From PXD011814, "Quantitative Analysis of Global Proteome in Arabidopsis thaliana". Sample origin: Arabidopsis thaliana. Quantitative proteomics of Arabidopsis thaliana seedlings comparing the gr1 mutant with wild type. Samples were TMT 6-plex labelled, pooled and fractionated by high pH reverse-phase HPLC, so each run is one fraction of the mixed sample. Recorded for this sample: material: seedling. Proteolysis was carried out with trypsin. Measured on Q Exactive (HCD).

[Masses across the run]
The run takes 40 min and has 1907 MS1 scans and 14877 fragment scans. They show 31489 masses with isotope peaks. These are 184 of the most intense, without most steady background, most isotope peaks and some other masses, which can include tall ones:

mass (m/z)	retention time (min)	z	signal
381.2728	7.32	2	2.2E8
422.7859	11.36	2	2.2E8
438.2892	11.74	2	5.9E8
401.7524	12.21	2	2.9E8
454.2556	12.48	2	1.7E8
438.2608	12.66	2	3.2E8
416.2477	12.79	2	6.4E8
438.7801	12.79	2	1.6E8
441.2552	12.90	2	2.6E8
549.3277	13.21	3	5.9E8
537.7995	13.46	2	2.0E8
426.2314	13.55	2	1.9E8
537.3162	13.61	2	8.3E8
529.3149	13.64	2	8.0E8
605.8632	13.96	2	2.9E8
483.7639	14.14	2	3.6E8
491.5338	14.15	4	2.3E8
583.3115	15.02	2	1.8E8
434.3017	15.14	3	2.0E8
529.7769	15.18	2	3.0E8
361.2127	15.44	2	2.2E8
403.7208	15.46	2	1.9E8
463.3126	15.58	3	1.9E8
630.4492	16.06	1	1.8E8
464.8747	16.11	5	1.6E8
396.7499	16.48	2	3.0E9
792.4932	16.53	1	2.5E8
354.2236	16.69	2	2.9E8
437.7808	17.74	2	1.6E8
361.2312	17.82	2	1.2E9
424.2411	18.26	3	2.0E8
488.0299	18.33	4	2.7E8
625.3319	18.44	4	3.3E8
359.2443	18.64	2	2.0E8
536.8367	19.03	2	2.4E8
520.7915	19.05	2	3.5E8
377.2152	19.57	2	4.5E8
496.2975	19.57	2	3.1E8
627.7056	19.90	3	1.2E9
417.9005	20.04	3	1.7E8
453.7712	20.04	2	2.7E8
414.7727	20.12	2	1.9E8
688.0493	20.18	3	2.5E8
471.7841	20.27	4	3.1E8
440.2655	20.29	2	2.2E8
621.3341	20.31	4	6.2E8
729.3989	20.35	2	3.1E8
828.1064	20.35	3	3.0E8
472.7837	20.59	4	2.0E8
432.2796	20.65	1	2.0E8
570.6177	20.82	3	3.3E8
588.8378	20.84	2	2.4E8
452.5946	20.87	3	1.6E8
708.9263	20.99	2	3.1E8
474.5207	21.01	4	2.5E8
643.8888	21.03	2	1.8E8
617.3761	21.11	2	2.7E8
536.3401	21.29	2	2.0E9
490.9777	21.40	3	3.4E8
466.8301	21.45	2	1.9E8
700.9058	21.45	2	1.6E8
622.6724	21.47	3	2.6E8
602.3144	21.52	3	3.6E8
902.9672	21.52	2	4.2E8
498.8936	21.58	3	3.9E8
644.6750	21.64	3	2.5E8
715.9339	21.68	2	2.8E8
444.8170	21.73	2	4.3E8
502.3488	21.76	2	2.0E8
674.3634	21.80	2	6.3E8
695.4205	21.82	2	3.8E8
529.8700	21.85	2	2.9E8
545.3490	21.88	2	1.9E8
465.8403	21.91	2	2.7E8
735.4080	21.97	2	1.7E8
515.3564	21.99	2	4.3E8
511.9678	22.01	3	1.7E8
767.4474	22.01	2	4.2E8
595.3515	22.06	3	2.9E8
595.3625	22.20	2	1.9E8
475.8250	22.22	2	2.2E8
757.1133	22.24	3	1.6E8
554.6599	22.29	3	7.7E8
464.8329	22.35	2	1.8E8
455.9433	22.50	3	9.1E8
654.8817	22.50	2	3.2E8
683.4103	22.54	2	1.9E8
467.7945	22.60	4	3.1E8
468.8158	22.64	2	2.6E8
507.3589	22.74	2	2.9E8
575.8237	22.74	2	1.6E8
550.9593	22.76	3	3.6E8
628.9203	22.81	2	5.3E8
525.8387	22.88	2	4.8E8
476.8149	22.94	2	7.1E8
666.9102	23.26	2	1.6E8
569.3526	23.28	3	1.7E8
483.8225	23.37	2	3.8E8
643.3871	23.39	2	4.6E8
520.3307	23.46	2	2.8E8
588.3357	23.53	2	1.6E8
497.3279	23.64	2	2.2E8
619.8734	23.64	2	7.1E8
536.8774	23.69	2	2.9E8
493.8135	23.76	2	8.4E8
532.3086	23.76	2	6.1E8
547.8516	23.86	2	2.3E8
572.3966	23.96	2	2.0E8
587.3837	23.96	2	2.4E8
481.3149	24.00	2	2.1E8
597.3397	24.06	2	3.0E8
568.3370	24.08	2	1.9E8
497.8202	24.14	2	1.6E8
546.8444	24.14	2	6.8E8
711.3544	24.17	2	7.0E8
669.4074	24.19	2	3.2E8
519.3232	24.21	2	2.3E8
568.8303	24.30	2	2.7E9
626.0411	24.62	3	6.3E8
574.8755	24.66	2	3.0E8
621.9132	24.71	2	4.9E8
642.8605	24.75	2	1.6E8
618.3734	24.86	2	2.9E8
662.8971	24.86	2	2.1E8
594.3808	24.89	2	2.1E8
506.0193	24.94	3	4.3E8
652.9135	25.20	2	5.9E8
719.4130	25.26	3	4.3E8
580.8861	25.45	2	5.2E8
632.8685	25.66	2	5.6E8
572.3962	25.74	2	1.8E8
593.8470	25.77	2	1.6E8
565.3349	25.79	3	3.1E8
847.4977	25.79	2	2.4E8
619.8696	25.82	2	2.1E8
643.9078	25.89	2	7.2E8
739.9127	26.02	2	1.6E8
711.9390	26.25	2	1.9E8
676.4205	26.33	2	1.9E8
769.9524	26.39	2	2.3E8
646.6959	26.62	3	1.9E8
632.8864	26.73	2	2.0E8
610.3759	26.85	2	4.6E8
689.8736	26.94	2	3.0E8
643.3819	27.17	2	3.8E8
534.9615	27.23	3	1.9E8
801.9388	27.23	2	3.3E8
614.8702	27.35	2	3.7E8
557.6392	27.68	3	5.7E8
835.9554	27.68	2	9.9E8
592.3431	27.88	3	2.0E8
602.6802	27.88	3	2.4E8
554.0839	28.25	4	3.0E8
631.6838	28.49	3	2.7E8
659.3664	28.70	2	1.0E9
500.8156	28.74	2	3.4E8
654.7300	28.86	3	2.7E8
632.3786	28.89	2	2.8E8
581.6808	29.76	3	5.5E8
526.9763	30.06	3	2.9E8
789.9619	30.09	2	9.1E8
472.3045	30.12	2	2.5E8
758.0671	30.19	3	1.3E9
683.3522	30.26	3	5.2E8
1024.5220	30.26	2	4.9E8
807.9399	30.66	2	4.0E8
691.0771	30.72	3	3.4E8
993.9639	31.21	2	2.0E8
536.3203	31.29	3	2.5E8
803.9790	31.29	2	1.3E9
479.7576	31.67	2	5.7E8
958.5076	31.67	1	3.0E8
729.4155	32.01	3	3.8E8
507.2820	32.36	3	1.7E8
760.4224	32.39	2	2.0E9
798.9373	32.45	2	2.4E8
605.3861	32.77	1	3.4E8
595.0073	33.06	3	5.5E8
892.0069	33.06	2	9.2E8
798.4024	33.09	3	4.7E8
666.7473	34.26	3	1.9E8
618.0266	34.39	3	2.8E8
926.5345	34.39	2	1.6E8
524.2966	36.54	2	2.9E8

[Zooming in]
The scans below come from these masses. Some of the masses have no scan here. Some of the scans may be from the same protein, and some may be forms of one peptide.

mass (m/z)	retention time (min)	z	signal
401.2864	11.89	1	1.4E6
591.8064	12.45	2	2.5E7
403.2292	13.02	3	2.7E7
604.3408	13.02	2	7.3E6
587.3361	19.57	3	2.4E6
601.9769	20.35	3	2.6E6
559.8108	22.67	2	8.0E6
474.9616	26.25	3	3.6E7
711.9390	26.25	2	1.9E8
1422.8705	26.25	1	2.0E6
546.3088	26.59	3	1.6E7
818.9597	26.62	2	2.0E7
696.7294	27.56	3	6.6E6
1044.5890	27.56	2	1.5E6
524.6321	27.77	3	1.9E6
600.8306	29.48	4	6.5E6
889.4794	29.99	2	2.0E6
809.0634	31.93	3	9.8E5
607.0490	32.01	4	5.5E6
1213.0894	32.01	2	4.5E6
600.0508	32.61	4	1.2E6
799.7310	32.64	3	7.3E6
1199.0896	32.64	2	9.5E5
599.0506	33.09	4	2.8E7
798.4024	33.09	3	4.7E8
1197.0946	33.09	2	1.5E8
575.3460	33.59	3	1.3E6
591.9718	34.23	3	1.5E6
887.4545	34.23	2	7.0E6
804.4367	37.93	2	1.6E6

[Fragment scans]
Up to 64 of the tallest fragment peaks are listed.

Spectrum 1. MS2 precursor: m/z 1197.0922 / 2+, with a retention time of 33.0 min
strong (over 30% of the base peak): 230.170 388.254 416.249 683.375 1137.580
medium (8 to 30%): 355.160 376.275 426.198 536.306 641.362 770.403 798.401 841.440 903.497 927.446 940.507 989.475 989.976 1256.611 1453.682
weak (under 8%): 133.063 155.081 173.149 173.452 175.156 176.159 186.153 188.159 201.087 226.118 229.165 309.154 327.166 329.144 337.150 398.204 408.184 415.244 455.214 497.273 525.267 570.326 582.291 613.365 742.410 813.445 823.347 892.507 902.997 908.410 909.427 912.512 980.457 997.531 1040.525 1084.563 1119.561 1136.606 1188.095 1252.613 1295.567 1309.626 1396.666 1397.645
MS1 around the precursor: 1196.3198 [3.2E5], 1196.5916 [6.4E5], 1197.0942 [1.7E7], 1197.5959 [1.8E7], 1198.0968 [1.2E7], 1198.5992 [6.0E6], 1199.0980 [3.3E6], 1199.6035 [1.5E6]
Best match: (+229.16)-WPGAEAVGSGDPLEDFC(+57.02)K(+229.16) - 0.99
Assignments:
ion	m/z
int. PG	155.081
int. AE	201.087
int. PGA	226.118
tag ion	230.170
int. GAEA	329.144
int. PGAE	355.160
y1	376.275
a1	388.254
b1	416.249
int. PGAEA	426.198
int. DPLE	455.214
int. PGAEAV	525.267
y2	536.306
b3	570.326
a4	613.365
b4	641.362
y3	683.375
a5	742.410
b5	770.403
y4	798.401
a6	813.445
b6	841.440
y5-H2O	909.427
a7	912.512
y5	927.446
b7	940.507
y17^2+	989.475
y17^2+ isotope	989.976
b8	997.531
y6	1040.525
b9	1084.563
y7-H2O	1119.561
y7	1137.580
precursor-H2O^2+	1188.095
y8	1252.613
b11	1256.611
y9	1309.626
y10	1396.666
y11	1453.682

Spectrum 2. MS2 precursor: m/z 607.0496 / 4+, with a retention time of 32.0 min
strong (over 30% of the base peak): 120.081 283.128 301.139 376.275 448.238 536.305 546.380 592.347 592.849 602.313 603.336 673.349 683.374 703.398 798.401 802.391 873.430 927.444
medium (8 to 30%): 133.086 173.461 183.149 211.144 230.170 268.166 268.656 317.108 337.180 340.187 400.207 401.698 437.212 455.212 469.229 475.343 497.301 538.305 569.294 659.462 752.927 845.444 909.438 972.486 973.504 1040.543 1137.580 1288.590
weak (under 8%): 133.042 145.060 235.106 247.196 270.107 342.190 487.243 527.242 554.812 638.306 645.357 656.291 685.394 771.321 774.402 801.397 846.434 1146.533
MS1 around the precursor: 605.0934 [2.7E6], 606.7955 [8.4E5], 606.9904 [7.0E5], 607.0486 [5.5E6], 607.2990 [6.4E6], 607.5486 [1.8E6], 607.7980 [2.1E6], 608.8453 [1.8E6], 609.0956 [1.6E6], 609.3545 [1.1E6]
Against scan 1, the neutral mass is about 32.00 Da heavier. The peaks in common include scan 1's y1, y2, y3, y4, y5 and y7. Shifted by that mass: scan 1's b1 to 448.238, b3 to 602.313, b4 to 673.349, b5 to 802.391, b6 to 873.430.
Best match: (+229.16)-W(+31.99)PGAEAVGSGDPLEDFC(+57.02)K(+229.16) - 0.90
Assignments:
ion	m/z
imm(F)	120.081
imm(C(cam))	133.042
int. GS	145.060
int. PL-CO	183.149
int. PL	211.144
tag ion	230.170
y2^2+	268.656
int. GDP	270.107
int. GSGD	317.108
int. PLE	340.187
y3^2+	342.190
y1	376.275
b1	448.238
int. DPLE	455.212
y2	536.305
y7^2+	569.294
b3	602.313
a4	645.357
b4	673.349
y3	683.374
a5	774.402
y4	798.401
b5	802.391
b6	873.430
y5-H2O	909.438
y5	927.444
y7	1137.580
b11	1288.590

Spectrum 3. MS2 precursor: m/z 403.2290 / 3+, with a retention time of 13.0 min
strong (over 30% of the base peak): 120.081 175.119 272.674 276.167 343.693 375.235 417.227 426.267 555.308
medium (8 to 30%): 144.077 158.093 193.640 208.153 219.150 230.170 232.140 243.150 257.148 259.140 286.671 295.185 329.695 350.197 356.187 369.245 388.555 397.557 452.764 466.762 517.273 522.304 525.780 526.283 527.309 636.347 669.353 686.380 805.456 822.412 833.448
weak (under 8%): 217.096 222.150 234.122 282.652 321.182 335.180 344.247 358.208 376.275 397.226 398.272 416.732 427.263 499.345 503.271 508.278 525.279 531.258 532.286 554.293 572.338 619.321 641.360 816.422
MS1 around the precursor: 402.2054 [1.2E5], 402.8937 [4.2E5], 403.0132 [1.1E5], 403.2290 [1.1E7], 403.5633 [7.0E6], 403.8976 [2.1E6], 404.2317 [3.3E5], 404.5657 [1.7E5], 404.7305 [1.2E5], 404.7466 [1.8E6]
Best match: (+229.16)-RGENFVTR - 0.99
Assignments:
ion	m/z
imm(F)	120.081
y1-NH3	158.093
y1	175.119
b1^2+	193.640
b2^2+	222.150
tag ion	230.170
y2-NH3	259.140
y2	276.167
b3^2+	286.671
b4-NH3^2+	335.180
b4^2+	343.693
y3-NH3	358.208
y3	375.235
precursor-H2O^3+	397.226
precursor-NH3^3+	397.557
b5^2+	417.227
b2-NH3	426.267
b6^2+	466.762
b7-H2O^2+	508.278
y4	522.304
b3-NH3	555.308
b3	572.338
y5-NH3	619.321
y5	636.347
b4-NH3	669.353
b4	686.380
a5	805.456
b5-NH3	816.422
y7	822.412
b5	833.448

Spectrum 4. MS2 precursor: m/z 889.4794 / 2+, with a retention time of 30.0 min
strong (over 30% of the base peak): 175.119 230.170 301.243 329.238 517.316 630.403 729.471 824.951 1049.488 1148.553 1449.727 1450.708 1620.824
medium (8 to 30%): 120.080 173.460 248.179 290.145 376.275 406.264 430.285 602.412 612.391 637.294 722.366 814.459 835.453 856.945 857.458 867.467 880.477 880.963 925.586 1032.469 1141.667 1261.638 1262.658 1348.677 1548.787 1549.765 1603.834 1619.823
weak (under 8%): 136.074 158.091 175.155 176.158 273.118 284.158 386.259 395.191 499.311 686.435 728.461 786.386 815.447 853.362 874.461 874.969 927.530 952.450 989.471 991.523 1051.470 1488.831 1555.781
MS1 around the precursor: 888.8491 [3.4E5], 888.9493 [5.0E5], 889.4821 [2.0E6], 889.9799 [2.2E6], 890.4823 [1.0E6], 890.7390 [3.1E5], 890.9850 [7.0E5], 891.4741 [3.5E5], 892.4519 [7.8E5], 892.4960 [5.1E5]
Best match: (+229.16)-VTSIVPVSEFAEDR - 0.99
Assignments:
ion	m/z
imm(F)	120.080
y1-NH3	158.091
y1	175.119
tag ion	230.170
y2-NH3	273.118
int. PVS	284.158
y2	290.145
a1	301.243
b1	329.238
b2	430.285
b3-H2O	499.311
b3	517.316
b4-H2O	612.391
b4	630.403
y5	637.294
b5	729.471
y7	853.362
precursor-H2O^2+	880.477
precursor-NH3^2+	880.963
b7	925.586
y9-NH3	1032.469
y9	1049.488
b9	1141.667
y10	1148.553
y11	1261.638
y12	1348.677
y13	1449.727
b12	1488.831
b13	1603.834

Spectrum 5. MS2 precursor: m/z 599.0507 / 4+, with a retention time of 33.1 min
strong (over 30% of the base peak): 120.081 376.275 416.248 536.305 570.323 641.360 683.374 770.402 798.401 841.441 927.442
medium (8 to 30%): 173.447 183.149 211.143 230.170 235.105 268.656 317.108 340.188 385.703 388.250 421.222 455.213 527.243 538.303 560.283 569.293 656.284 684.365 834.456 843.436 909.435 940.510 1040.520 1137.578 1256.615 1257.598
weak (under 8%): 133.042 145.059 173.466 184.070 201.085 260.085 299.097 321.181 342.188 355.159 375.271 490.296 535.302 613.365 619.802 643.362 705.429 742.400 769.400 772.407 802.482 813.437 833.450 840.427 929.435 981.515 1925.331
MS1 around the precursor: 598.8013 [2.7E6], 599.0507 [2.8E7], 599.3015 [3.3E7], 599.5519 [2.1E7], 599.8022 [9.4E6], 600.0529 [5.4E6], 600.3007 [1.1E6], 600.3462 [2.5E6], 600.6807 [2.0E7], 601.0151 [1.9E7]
The same neutral mass as scan 1, in a different charge state and at about the same time. Shared peaks include that scan's b11, y1, y2, y3, y4, y5, y6 and y7.
Best match: (+229.16)-WPGAEAVGSGDPLEDFC(+57.02)K(+229.16) - 0.99
Assignments:
ion	m/z
imm(F)	120.081
imm(C(cam))	133.042
int. GS	145.059
int. PL-CO	183.149
int. AE	201.085
int. PL	211.143
tag ion	230.170
int. SGD	260.085
y2^2+	268.656
int. GSGD	317.108
int. PLE	340.188
y3^2+	342.188
int. PGAE	355.159
y1	376.275
a1	388.250
b1	416.248
int. DPLE	455.213
y2	536.305
y7-H2O^2+	560.283
y7^2+	569.293
b3	570.323
a4	613.365
b4	641.360
y3	683.374
b5	770.402
y4	798.401
b6	841.441
y5-H2O	909.435
y5	927.442
b7	940.510
y6	1040.520
y7	1137.578
b11	1256.615

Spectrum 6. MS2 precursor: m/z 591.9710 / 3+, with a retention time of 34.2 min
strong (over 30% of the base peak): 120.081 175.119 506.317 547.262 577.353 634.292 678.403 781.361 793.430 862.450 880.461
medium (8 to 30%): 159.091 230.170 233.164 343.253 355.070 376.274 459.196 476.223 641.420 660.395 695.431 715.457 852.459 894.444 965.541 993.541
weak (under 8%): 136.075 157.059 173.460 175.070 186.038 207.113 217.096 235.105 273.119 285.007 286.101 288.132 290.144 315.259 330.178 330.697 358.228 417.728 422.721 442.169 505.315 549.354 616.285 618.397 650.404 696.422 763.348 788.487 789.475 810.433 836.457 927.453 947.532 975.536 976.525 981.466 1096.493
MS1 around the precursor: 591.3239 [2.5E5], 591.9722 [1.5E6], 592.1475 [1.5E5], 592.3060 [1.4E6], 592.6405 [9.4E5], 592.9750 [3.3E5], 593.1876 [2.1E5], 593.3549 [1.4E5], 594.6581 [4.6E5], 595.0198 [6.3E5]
Best match: (+229.16)-LYATN(+0.98)SLFSAWDR - 0.99
Assignments:
ion	m/z
imm(F)	120.081
imm(Y)	136.075
imm(W)	159.091
y1	175.119
int. YA-CO	207.113
tag ion	230.170
int. YA	235.105
y2-NH3	273.119
y2	290.144
a1	315.259
b1	343.253
y3-NH3	459.196
y3	476.223
b2	506.317
y4	547.262
a3	549.354
b3	577.353
y5-H2O	616.285
y5	634.292
a4	650.404
b4-H2O	660.395
b4	678.403
y6-H2O	763.348
y6	781.361
b5	793.430
a6	852.459
b6-H2O	862.450
b6	880.461
y7	894.444
a7	965.541
b7-H2O	975.536
b7-NH3	976.525
b7	993.541
y9	1096.493

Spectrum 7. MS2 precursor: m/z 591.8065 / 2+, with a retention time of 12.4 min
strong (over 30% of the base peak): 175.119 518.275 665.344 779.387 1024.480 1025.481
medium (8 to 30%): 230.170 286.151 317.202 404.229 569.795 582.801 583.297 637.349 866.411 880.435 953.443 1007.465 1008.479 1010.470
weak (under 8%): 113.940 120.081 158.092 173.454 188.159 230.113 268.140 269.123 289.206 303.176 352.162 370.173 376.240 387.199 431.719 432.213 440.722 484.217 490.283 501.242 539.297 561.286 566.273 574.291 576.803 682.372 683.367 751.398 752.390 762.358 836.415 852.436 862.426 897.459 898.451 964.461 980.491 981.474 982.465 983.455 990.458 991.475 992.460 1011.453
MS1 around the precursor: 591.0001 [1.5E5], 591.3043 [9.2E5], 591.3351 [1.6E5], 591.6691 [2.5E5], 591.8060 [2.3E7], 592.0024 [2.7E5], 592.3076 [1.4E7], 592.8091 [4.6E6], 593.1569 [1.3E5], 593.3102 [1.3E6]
Best match: (+229.16)-SSNFNTQR - 0.99
Assignments:
ion	m/z
imm(F)	120.081
y1-NH3	158.092
y1	175.119
int. TQ	230.113
tag ion	230.170
y2-NH3	286.151
a1	289.206
y2	303.176
b1	317.202
a2	376.240
y3-NH3	387.199
b2	404.229
a3	490.283
b3	518.275
precursor-H2O^2+	582.801
precursor-NH3^2+	583.297
a4	637.349
b4	665.344
a5	751.398
b5-NH3	762.358
b5	779.387
a6	852.436
b6-H2O	862.426
y7	866.411
b6	880.435
b7-NH3	991.475

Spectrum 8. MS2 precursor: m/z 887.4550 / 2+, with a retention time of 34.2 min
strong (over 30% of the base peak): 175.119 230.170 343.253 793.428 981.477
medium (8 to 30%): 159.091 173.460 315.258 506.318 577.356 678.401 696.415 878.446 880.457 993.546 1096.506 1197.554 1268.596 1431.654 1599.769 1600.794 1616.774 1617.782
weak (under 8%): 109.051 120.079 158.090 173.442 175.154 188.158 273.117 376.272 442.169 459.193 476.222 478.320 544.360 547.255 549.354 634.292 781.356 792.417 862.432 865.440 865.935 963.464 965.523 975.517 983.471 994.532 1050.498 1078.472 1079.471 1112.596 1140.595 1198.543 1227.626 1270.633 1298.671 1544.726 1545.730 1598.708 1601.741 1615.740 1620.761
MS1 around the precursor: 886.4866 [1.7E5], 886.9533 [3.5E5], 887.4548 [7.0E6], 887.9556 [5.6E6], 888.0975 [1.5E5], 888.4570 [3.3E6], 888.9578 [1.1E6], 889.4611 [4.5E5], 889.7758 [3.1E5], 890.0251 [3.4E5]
The same neutral mass as scan 6, in a different charge state and at about the same time. Shared peaks include scan 6's b6, b7, y1, y3, y4, y5, y6 and y9.
Best match: (+229.16)-LYATN(+0.98)SLFSAWDR - 0.99
Assignments:
ion	m/z
imm(F)	120.079
y1-NH3	158.090
imm(W)	159.091
y1	175.119
tag ion	230.170
y2-NH3	273.117
a1	315.258
b1	343.253
y3-NH3	459.193
y3	476.222
a2	478.320
b2	506.318
y4	547.255
a3	549.354
b3	577.356
y5	634.292
b4	678.401
y6	781.356
b5	793.428
precursor-H2O^2+	878.446
b6	880.457
y8-H2O	963.464
b7-H2O	975.517
y8	981.477
b7	993.546
y9-NH3	1079.471
y9	1096.506
b8	1140.595
y10	1197.554
b9	1227.626
y11	1268.596
b10	1298.671
y12	1431.654
b12	1599.769

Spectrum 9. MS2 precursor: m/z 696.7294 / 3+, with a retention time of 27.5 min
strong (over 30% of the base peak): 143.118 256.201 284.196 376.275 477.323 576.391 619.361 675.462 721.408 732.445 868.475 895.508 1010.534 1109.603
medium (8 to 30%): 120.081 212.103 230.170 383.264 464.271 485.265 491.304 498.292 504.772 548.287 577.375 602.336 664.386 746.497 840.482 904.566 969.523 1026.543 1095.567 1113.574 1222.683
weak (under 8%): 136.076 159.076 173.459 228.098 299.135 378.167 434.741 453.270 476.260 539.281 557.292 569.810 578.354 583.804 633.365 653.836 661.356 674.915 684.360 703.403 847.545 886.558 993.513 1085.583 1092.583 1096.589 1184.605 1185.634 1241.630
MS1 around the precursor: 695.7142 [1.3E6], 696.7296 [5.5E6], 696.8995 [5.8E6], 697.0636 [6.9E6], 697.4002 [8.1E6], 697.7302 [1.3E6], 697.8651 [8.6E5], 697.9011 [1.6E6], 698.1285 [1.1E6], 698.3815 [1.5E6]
Best match: (+229.16)-AYISGFTGSAGTAVVTK(+229.16) - 0.99
Assignments:
ion	m/z
imm(F)	120.081
imm(Y)	136.076
tag ion	230.170
y1	376.275
b2	464.271
y2	477.323
y3	576.391
b4	664.386
y4	675.462
b5-H2O	703.403
b5	721.408
y5	746.497
a6	840.482
y6	847.545
b6	868.475
y7-H2O	886.558
y7	904.566
b7	969.523
b8	1026.543
a9	1085.583
b9-H2O	1095.567
b9	1113.574
b10	1184.605
b11	1241.630

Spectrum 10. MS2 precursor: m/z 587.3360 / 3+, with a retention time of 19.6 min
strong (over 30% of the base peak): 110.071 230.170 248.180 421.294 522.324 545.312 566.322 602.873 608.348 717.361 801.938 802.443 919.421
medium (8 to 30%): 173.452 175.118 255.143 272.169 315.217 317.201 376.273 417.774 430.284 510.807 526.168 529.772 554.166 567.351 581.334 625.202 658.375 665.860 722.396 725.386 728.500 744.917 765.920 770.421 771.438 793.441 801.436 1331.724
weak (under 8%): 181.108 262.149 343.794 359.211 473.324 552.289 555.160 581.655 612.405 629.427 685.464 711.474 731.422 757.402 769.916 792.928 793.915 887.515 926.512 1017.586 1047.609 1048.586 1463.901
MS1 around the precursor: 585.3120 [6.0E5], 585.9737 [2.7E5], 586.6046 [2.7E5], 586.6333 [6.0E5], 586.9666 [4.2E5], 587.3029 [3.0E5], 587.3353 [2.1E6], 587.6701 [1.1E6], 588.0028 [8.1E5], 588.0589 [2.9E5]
Best match: (+229.16)-SLN(+0.98)GDSDIVK(+229.16)PR - 0.99
Assignments:
ion	m/z
y1	175.118
tag ion	230.170
y2-NH3	255.143
y2	272.169
y3^2+	315.217
b1	317.201
y5^2+	421.294
b2	430.284
y7^2+	522.324
b3	545.312
precursor-H2O^3+	581.334
precursor-NH3^3+	581.655
y9^2+	608.348
y3-NH3	612.405
y3	629.427
y10^2+	665.860
y4-NH3	711.474
b5	717.361
y11^2+	722.396
y4	728.500
b10^2+	744.917
b11^2+	793.441
b7	919.421

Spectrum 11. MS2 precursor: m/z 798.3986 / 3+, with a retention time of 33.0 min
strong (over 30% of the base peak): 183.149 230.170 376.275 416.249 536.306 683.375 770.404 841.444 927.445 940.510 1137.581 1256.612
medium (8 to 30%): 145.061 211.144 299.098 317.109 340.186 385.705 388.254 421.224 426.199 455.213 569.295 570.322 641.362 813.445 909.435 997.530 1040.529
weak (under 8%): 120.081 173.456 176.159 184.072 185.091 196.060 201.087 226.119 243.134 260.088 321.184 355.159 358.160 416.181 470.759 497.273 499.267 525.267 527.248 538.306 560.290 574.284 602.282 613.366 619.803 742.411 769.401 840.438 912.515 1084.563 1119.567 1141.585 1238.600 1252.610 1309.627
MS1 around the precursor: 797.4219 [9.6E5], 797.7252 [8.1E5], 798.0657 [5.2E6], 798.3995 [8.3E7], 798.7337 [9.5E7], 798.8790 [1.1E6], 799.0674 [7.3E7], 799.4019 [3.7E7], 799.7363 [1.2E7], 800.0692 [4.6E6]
Same neutral mass as scan 5, at another charge and at about the same time. Recurring here: that scan's b11, y1, y2, y3, y5, y6, y7 and y7^2+.
Best match: (+229.16)-WPGAEAVGSGDPLEDFC(+57.02)K(+229.16) - 0.99
Assignments:
ion	m/z
imm(F)	120.081
int. GS	145.061
int. PL-CO	183.149
int. AE	201.087
int. PL	211.144
int. PGA	226.119
tag ion	230.170
int. LE	243.134
int. SGD	260.088
int. GSGD	317.109
int. PLE	340.186
int. PGAE	355.159
int. LED	358.160
y1	376.275
a1	388.254
b1	416.249
int. PGAEA	426.199
int. DPLE	455.213
int. PGAEAV	525.267
y2	536.306
y7-H2O^2+	560.290
y7^2+	569.295
b3	570.322
int. PLEDF	602.282
a4	613.366
b4	641.362
y3	683.375
a5	742.411
b5	770.404
a6	813.445
b6	841.444
y5-H2O	909.435
a7	912.515
y5	927.445
b7	940.510
b8	997.530
y6	1040.529
b9	1084.563
y7-H2O	1119.567
y7	1137.581
b10	1141.585
b11-H2O	1238.600
y8	1252.610
b11	1256.612
y9	1309.627

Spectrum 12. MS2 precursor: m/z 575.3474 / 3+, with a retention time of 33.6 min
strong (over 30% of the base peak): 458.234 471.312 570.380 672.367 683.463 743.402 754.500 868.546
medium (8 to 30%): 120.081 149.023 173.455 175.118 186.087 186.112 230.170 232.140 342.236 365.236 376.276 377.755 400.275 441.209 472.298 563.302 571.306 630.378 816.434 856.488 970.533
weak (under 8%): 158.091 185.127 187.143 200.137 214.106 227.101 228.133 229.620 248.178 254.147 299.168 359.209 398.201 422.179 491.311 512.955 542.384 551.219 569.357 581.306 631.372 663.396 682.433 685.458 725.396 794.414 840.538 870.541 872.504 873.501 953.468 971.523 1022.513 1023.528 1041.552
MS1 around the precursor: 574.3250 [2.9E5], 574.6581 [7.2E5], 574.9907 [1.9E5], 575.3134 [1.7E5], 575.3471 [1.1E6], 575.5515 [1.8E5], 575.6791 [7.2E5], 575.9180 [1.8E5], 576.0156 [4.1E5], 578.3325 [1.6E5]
Best match: (+229.16)-AVAVLANLATIPEGR - 0.99
Assignments:
ion	m/z
y1-NH3	158.091
y1	175.118
int. LA	185.127
int. AN	186.087
int. NL-CO	200.137
int. PE	227.101
int. NL	228.133
y4^2+	229.620
tag ion	230.170
y2	232.140
int. LAN	299.168
b2	400.275
y4-NH3	441.209
y4	458.234
b3	471.312
a4	542.384
b4	570.380
y6	672.367
b5	683.463
y7-H2O	725.396
y7	743.402
b6	754.500
y8	856.488
b7	868.546
y9	970.533

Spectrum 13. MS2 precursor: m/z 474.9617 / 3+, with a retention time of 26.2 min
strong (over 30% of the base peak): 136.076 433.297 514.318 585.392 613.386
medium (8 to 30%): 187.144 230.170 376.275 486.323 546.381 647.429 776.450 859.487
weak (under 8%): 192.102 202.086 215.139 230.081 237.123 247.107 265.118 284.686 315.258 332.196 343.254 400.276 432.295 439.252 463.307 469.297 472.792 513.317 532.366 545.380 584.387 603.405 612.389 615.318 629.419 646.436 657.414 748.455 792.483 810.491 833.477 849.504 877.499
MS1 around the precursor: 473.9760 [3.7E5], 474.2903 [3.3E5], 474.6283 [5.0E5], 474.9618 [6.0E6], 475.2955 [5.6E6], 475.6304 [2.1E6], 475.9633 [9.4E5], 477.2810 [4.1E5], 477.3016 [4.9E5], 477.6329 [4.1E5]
Best match: (+229.16)-LGNVYTIGK(+229.16) - 0.99
Assignments:
ion	m/z
imm(Y)	136.076
int. TI-CO	187.144
int. TI	215.139
tag ion	230.170
int. YT-CO	237.123
int. YT-H2O	247.107
int. YT	265.118
a1	315.258
b1	343.254
y1	376.275
b2	400.276
y2	433.297
a3	486.323
b3	514.318
y3	546.381
a4	585.392
b4	613.386
y4-H2O	629.419
y4	647.429
a5	748.455
b5	776.450
y5-H2O	792.483
y5	810.491
a6	849.504
b6-H2O	859.487
b6	877.499

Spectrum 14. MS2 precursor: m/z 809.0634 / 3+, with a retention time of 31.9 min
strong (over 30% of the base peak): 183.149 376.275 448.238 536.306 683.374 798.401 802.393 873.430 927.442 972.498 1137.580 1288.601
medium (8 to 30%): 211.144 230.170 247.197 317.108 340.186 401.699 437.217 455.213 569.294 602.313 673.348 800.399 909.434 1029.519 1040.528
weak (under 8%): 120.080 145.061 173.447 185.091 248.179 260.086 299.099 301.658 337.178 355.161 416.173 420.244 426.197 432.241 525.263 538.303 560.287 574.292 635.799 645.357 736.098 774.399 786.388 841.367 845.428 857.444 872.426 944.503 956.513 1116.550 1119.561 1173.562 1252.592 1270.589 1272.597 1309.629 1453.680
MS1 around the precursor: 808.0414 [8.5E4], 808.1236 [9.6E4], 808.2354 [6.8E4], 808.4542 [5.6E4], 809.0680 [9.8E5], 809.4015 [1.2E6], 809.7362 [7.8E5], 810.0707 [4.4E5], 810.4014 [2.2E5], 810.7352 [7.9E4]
Same neutral mass as scan 2, in a different charge state and at about the same time. Recurring here: scan 2's b11, y1, y2, y3, y4, y5, y7 and y7^2+.
Best match: (+229.16)-W(+31.99)PGAEAVGSGDPLEDFC(+57.02)K(+229.16) - 0.90
Assignments:
ion	m/z
imm(F)	120.080
int. GS	145.061
int. PL-CO	183.149
int. PL	211.144
tag ion	230.170
int. SGD	260.086
int. GSGD	317.108
int. PLE	340.186
int. PGAE	355.161
y1	376.275
a1	420.244
int. PGAEA	426.197
b1	448.238
int. DPLE	455.213
int. PGAEAV	525.263
y2	536.306
y7-H2O^2+	560.287
y7^2+	569.294
b3	602.313
a4	645.357
b4	673.348
y3	683.374
a5	774.399
y4	798.401
b5	802.393
b6	873.430
y5-H2O	909.434
y5	927.442
a7	944.503
b7	972.498
b8	1029.519
y6	1040.528
b9	1116.550
y7-H2O	1119.561
y7	1137.580
b10	1173.562
b11-H2O	1270.589
b11	1288.601
y9	1309.629
y11	1453.680

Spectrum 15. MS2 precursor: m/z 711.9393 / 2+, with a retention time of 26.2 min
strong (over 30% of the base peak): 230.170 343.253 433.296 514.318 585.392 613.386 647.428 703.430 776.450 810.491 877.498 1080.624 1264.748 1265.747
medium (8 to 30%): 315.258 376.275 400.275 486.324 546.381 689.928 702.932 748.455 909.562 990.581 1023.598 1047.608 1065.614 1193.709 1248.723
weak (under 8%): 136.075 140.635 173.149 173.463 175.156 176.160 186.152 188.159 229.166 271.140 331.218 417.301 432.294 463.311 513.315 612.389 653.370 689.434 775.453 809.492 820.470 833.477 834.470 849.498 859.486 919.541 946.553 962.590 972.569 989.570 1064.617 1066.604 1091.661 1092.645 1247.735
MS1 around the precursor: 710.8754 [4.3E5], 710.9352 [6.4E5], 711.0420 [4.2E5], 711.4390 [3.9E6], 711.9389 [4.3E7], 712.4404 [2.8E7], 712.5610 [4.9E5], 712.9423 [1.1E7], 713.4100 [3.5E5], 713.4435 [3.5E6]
Same neutral mass as scan 13, at another charge and at about the same time. The peaks in common include that scan's b4, b5, b6, y1, y2, y3, y4 and y5.
Best match: (+229.16)-LGNVYTIGK(+229.16) - 0.99
Assignments:
ion	m/z
imm(Y)	136.075
tag ion	230.170
int. GNV	271.140
a1	315.258
b1	343.253
y1	376.275
b2	400.275
y2	433.296
a3	486.324
b3	514.318
y3	546.381
a4	585.392
b4	613.386
y4	647.428
precursor-H2O^2+	702.932
precursor-NH3^2+	703.430
a5	748.455
b5	776.450
y5	810.491
a6	849.498
b6-H2O	859.486
b6	877.498
y6	909.562
a7	962.590
b7-H2O	972.569
b7	990.581
y7	1023.598
b8	1047.608
y8	1080.624

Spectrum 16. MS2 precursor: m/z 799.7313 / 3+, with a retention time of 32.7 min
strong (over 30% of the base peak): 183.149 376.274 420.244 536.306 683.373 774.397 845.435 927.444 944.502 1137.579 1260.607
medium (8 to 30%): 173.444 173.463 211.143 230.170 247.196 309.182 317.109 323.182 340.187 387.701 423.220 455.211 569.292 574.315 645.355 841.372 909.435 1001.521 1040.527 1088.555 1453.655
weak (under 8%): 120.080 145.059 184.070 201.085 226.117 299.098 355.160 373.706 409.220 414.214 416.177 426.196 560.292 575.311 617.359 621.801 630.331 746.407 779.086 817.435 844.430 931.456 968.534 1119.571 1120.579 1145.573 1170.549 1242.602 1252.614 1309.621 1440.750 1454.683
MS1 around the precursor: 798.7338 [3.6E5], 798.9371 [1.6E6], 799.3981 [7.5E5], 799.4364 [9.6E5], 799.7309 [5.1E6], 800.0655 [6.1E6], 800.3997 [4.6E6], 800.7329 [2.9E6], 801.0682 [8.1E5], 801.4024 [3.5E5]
Relative to scan 11, the neutral mass is about 4.00 Da heavier. The peaks in common include scan 11's y2, y3, y5, y6, y7, y7^2+, y8 and y9. Shifted by that mass: scan 11's b1 to 420.244, b3 to 574.315, b4 to 645.355, b5 to 774.397, b6 to 845.435.
Best match: (+229.16)-W(+3.99)PGAEAVGSGDPLEDFC(+57.02)K(+229.16) - 0.90
Assignments:
ion	m/z
imm(F)	120.080
int. GS	145.059
int. PL-CO	183.149
int. AE	201.085
int. PL	211.143
int. PGA	226.117
tag ion	230.170
int. GSGD	317.109
int. PLE	340.187
int. PGAE	355.160
y1	376.274
b1	420.244
int. PGAEA	426.196
int. DPLE	455.211
y2	536.306
y7-H2O^2+	560.292
y7^2+	569.292
b3	574.315
a4	617.359
b4	645.355
y3	683.373
a5	746.407
b5	774.397
a6	817.435
b6	845.435
y5-H2O	909.435
y5	927.444
b7	944.502
b8	1001.521
y6	1040.527
b9	1088.555
y7-H2O	1119.571
y7-H2O isotope	1120.579
y7	1137.579
b10	1145.573
b11-H2O	1242.602
y8	1252.614
b11	1260.607
y9	1309.621

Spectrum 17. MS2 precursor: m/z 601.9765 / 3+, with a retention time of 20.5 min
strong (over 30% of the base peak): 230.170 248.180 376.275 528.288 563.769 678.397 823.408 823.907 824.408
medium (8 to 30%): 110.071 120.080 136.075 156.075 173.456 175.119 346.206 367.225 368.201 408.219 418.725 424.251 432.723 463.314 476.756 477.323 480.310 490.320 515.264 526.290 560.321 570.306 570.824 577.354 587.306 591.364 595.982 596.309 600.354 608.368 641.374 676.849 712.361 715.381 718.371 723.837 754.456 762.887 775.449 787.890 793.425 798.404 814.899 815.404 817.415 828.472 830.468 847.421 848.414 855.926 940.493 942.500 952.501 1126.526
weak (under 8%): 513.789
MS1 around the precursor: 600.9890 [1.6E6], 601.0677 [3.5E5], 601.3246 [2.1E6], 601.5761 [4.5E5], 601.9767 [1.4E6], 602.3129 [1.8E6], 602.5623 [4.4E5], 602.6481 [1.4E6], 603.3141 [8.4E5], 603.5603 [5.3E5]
Best match: (+229.16)-FSRDEFDTNSK(+229.16) - 0.90
Assignments:
ion	m/z
imm(F)	120.080
tag ion	230.170
b4^2+	368.201
y1	376.275
b5^2+	432.723
y2	463.314
y3-NH3	560.321
b7^2+	563.769
y3	577.354
precursor-H2O^3+	595.982
precursor-NH3^3+	596.309
y4	678.397
b4-NH3	718.371
y5	793.425
b5-NH3	847.421
y6	940.493
b7	1126.526

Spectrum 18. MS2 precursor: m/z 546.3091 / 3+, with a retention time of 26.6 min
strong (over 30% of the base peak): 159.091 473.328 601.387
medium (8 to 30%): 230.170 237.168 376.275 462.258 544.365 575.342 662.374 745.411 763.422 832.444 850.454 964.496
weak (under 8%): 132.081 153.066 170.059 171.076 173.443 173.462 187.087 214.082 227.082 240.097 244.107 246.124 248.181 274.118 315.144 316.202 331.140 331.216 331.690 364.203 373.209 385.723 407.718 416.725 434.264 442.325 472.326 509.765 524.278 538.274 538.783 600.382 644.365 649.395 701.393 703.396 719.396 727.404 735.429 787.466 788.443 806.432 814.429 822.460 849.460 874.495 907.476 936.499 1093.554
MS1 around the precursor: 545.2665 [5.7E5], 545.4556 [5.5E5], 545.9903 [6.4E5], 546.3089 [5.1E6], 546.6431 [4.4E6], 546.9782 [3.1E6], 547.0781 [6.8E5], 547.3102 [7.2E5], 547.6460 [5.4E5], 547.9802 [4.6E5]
Best match: (+229.16)-TMISTSWGAPK(+229.16) - 0.99
Assignments:
ion	m/z
imm(W)	159.091
tag ion	230.170
y2^2+	237.168
int. WG	244.107
int. SW-CO	246.124
int. SW	274.118
int. WGA	315.144
int. SWG	331.140
b1	331.216
y1	376.275
y5-NH3^2+	385.723
a2	434.264
b2	462.258
y2	473.328
y3	544.365
b3	575.342
y4	601.387
b4-H2O	644.365
b4	662.374
a5	735.429
b5-H2O	745.411
b5	763.422
y5	787.466
a6	822.460
b6-H2O	832.444
b6	850.454
y6	874.495
b8	1093.554

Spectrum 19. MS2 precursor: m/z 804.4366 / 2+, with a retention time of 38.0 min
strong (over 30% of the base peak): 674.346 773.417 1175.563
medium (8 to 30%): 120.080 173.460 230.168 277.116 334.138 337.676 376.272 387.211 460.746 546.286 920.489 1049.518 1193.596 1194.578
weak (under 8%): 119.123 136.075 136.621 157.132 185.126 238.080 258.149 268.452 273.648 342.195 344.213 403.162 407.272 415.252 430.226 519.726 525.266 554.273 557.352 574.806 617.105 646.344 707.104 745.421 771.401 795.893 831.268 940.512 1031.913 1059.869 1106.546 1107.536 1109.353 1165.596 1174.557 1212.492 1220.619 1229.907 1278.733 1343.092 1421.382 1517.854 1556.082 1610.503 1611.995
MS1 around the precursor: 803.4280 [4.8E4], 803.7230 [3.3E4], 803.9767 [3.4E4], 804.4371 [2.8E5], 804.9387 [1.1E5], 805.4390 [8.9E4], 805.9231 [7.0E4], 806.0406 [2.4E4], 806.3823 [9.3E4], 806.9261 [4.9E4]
Best match: (+229.16)-NAMQVFEGSLALV - 0.99
Assignments:
ion	m/z
imm(F)	120.080
int. LA-CO	157.132
int. LA	185.126
tag ion	230.168
int. FE	277.116
int. FEG	334.138
b1	344.213
b2	415.252
b3	546.286
b4	674.346
a5	745.421
b5	773.417
b6	920.489
b7	1049.518
b8	1106.546
b9-H2O	1175.563
b9	1193.596

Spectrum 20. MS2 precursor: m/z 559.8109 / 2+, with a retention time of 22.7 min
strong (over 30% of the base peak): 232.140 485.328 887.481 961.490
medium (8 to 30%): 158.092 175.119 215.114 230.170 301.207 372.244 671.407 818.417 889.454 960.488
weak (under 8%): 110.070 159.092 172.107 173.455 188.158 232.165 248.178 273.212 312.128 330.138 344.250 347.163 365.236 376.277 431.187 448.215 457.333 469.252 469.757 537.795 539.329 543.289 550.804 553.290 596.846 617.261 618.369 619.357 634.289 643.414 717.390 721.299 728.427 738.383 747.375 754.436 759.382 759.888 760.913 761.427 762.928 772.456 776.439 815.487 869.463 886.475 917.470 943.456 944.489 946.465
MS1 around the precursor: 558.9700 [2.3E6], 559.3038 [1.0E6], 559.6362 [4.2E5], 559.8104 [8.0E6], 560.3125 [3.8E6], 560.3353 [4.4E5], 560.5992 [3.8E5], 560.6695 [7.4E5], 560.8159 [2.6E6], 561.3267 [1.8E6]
Best match: (+229.16)-AALWTDGR - 0.99
Assignments:
ion	m/z
y1-NH3	158.092
imm(W)	159.092
y1	175.119
y2-NH3	215.114
tag ion	230.170
y2	232.140
a1	273.212
b1	301.207
y3-NH3	330.138
a2	344.250
y3	347.163
b2	372.244
y4-NH3	431.187
y4	448.215
a3	457.333
b3	485.328
precursor-H2O^2+	550.804
y5-NH3	617.261
y5	634.289
a4	643.414
b4	671.407
y6	747.375
b5-H2O	754.436
b5	772.456
y7	818.417
b6-H2O	869.463
b6	887.481

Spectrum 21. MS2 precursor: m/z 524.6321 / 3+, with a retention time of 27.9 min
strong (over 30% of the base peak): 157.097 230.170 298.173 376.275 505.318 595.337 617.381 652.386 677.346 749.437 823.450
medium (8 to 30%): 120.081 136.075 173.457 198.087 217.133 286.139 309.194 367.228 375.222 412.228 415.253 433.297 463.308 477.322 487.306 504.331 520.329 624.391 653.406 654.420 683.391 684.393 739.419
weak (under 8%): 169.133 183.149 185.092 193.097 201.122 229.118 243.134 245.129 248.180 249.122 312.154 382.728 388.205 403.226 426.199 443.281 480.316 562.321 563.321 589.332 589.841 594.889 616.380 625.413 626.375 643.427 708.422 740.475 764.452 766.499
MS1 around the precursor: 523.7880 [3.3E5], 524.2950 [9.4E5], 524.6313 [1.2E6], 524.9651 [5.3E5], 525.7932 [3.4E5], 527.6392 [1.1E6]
Best match: (+229.16)-HIDLDPFEK(+229.16) - 0.99
Assignments:
ion	m/z
imm(F)	120.081
tag ion	230.170
b3^2+	298.173
b1	367.228
y4^2+	375.222
y1	376.275
b5-H2O^2+	403.226
b5^2+	412.228
b2	480.316
y2-H2O	487.306
y2	505.318
b3	595.337
y3	652.386
b4	708.422
y4	749.437
b5	823.450

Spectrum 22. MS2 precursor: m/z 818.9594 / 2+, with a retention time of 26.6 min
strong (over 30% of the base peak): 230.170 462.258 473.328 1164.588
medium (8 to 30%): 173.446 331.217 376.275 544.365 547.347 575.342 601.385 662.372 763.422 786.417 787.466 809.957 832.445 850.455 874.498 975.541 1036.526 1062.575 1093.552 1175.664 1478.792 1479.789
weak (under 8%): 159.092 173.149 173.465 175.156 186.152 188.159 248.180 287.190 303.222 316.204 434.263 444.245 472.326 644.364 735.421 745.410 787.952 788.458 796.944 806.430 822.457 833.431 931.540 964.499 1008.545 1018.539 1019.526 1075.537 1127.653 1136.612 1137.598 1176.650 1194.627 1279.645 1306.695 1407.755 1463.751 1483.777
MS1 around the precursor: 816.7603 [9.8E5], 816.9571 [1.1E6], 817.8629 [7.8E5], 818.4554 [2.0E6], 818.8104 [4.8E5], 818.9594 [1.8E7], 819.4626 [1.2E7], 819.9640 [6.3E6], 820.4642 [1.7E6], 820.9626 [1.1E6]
Same neutral mass as scan 18, in a different charge state and at about the same time. Recurring here: that scan's b6, b8, y1, y2, y3, y4, y5 and y6.
Best match: (+229.16)-TMISTSWGAPK(+229.16) - 0.99
Assignments:
ion	m/z
imm(W)	159.092
tag ion	230.170
a1	303.222
b1	331.217
y1	376.275
a2	434.263
b2-H2O	444.245
b2	462.258
y2	473.328
y3	544.365
a3	547.347
b3	575.342
y4	601.385
b4-H2O	644.364
b4	662.372
a5	735.421
b5-H2O	745.410
b5	763.422
y5	787.466
precursor-H2O^2+	809.957
a6	822.457
b6-H2O	832.445
b6	850.455
y6	874.498
y7	975.541
b7	1036.526
y8	1062.575
b8-H2O	1075.537
b8	1093.552
b9	1164.588
y9	1175.664
y10	1306.695

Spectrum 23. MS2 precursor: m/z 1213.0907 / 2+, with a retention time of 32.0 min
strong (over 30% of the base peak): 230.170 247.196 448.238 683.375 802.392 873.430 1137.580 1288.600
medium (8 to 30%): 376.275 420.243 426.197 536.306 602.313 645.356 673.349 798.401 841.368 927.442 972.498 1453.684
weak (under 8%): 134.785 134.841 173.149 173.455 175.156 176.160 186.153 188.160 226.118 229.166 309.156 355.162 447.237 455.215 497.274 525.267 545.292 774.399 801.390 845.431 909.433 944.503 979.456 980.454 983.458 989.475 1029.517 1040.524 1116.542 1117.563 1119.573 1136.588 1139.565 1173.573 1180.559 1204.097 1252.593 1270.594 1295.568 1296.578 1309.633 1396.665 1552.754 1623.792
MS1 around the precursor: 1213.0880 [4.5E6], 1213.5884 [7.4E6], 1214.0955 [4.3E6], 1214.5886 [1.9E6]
Same neutral mass as scan 14, at another charge and at about the same time. Recurring here: that scan's y2, y3, y4, y5, y6, y7, y9 and y11.
Best match: (+229.16)-W(+31.99)PGAEAVGSGDPLEDFC(+57.02)K(+229.16) - 0.90
Assignments:
ion	m/z
int. PGA	226.118
tag ion	230.170
int. PGAE	355.162
y1	376.275
a1	420.243
int. PGAEA	426.197
b1	448.238
int. DPLE	455.215
int. PGAEAV	525.267
y2	536.306
b2	545.292
b3	602.313
a4	645.356
b4	673.349
y3	683.375
a5	774.399
y4	798.401
b5	802.392
a6	845.431
b6	873.430
y5-H2O	909.433
y5	927.442
a7	944.503
b7	972.498
y17^2+	989.475
b8	1029.517
y6	1040.524
b9	1116.542
y7-H2O	1119.573
y7	1137.580
b10	1173.573
b11-H2O	1270.594
b11	1288.600
y9	1309.633
y10	1396.665
y11	1453.684
y12	1552.754
y13	1623.792

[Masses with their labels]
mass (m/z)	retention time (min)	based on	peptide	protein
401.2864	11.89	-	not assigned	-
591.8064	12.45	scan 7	(+229.16)-SSNFNTQR	GMD1 (or a close relative)
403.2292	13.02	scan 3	(+229.16)-RGENFVTR	GMD1 (or a close relative)
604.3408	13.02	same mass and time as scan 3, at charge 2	(+229.16)-RGENFVTR	GMD1 (or a close relative)
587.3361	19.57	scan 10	(+229.16)-SLN(+0.98)GDSDIVK(+229.16)PR	GMD1
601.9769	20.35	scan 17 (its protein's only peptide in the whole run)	(+229.16)-FSRDEFDTNSK(+229.16)	RABA5B (rests on one peptide)
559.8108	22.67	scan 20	(+229.16)-AALWTDGR	APP2
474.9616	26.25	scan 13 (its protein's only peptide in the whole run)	(+229.16)-LGNVYTIGK(+229.16)	RPS4A (or a close relative) (rests on one peptide)
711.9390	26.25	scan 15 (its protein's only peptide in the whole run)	(+229.16)-LGNVYTIGK(+229.16)	RPS4A (or a close relative) (rests on one peptide)
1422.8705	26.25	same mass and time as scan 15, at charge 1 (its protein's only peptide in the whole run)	(+229.16)-LGNVYTIGK(+229.16)	RPS4A (or a close relative) (rests on one peptide)
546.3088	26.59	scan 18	(+229.16)-TMISTSWGAPK(+229.16)	SBP1 (or a close relative)
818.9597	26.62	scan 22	(+229.16)-TMISTSWGAPK(+229.16)	SBP1 (or a close relative)
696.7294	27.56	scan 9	(+229.16)-AYISGFTGSAGTAVVTK(+229.16)	APP2
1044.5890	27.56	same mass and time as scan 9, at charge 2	(+229.16)-AYISGFTGSAGTAVVTK(+229.16)	APP2
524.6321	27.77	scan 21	(+229.16)-HIDLDPFEK(+229.16)	PUB4
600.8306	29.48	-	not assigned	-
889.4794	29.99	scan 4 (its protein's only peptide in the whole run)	(+229.16)-VTSIVPVSEFAEDR	GYRA (rests on one peptide)
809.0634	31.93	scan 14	(+229.16)-W(+31.99)PGAEAVGSGDPLEDFC(+57.02)K(+229.16)	GAPB
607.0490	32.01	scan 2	(+229.16)-W(+31.99)PGAEAVGSGDPLEDFC(+57.02)K(+229.16)	GAPB
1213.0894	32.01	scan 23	(+229.16)-W(+31.99)PGAEAVGSGDPLEDFC(+57.02)K(+229.16)	GAPB
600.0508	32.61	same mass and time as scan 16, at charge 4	(+229.16)-W(+3.99)PGAEAVGSGDPLEDFC(+57.02)K(+229.16)	GAPB
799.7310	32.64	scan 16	(+229.16)-W(+3.99)PGAEAVGSGDPLEDFC(+57.02)K(+229.16)	GAPB
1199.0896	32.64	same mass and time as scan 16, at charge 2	(+229.16)-W(+3.99)PGAEAVGSGDPLEDFC(+57.02)K(+229.16)	GAPB
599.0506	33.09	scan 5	(+229.16)-WPGAEAVGSGDPLEDFC(+57.02)K(+229.16)	GAPB
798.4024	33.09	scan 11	(+229.16)-WPGAEAVGSGDPLEDFC(+57.02)K(+229.16)	GAPB
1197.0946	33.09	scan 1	(+229.16)-WPGAEAVGSGDPLEDFC(+57.02)K(+229.16)	GAPB
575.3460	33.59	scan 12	(+229.16)-AVAVLANLATIPEGR	PUB4
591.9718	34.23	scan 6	(+229.16)-LYATN(+0.98)SLFSAWDR	SBP1 (or a close relative)
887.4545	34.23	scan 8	(+229.16)-LYATN(+0.98)SLFSAWDR	SBP1 (or a close relative)
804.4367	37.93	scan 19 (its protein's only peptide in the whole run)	(+229.16)-NAMQVFEGSLALV	PNSB1 (rests on one peptide)

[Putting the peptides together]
- Scans 3, 7 and 10: 3 peptides of GDP-mannose 4,6 dehydratase 1 (GMD1, Q9SNY3). These scans cover residues 5-16, 50-57 and 208-215 of its 361 residues. 2 of the peptides could also come from a close relative.
- Scans 6, 8, 18 and 22: 2 peptides of Selenium-binding protein 1 (SBP1, O23264). These scans cover residues 215-225 and 417-429 of its 490 residues. Each could also come from a close relative.
- Scans 9 and 20: 2 peptides of Aminopeptidase P2 (APP2, Q8RY11). These scans cover residues 121-137 and 140-147 of its 710 residues.
- Scans 12 and 21: 2 peptides of U-box domain-containing protein 4 (PUB4, O22193). These scans cover residues 19-27 and 725-739 of its 826 residues.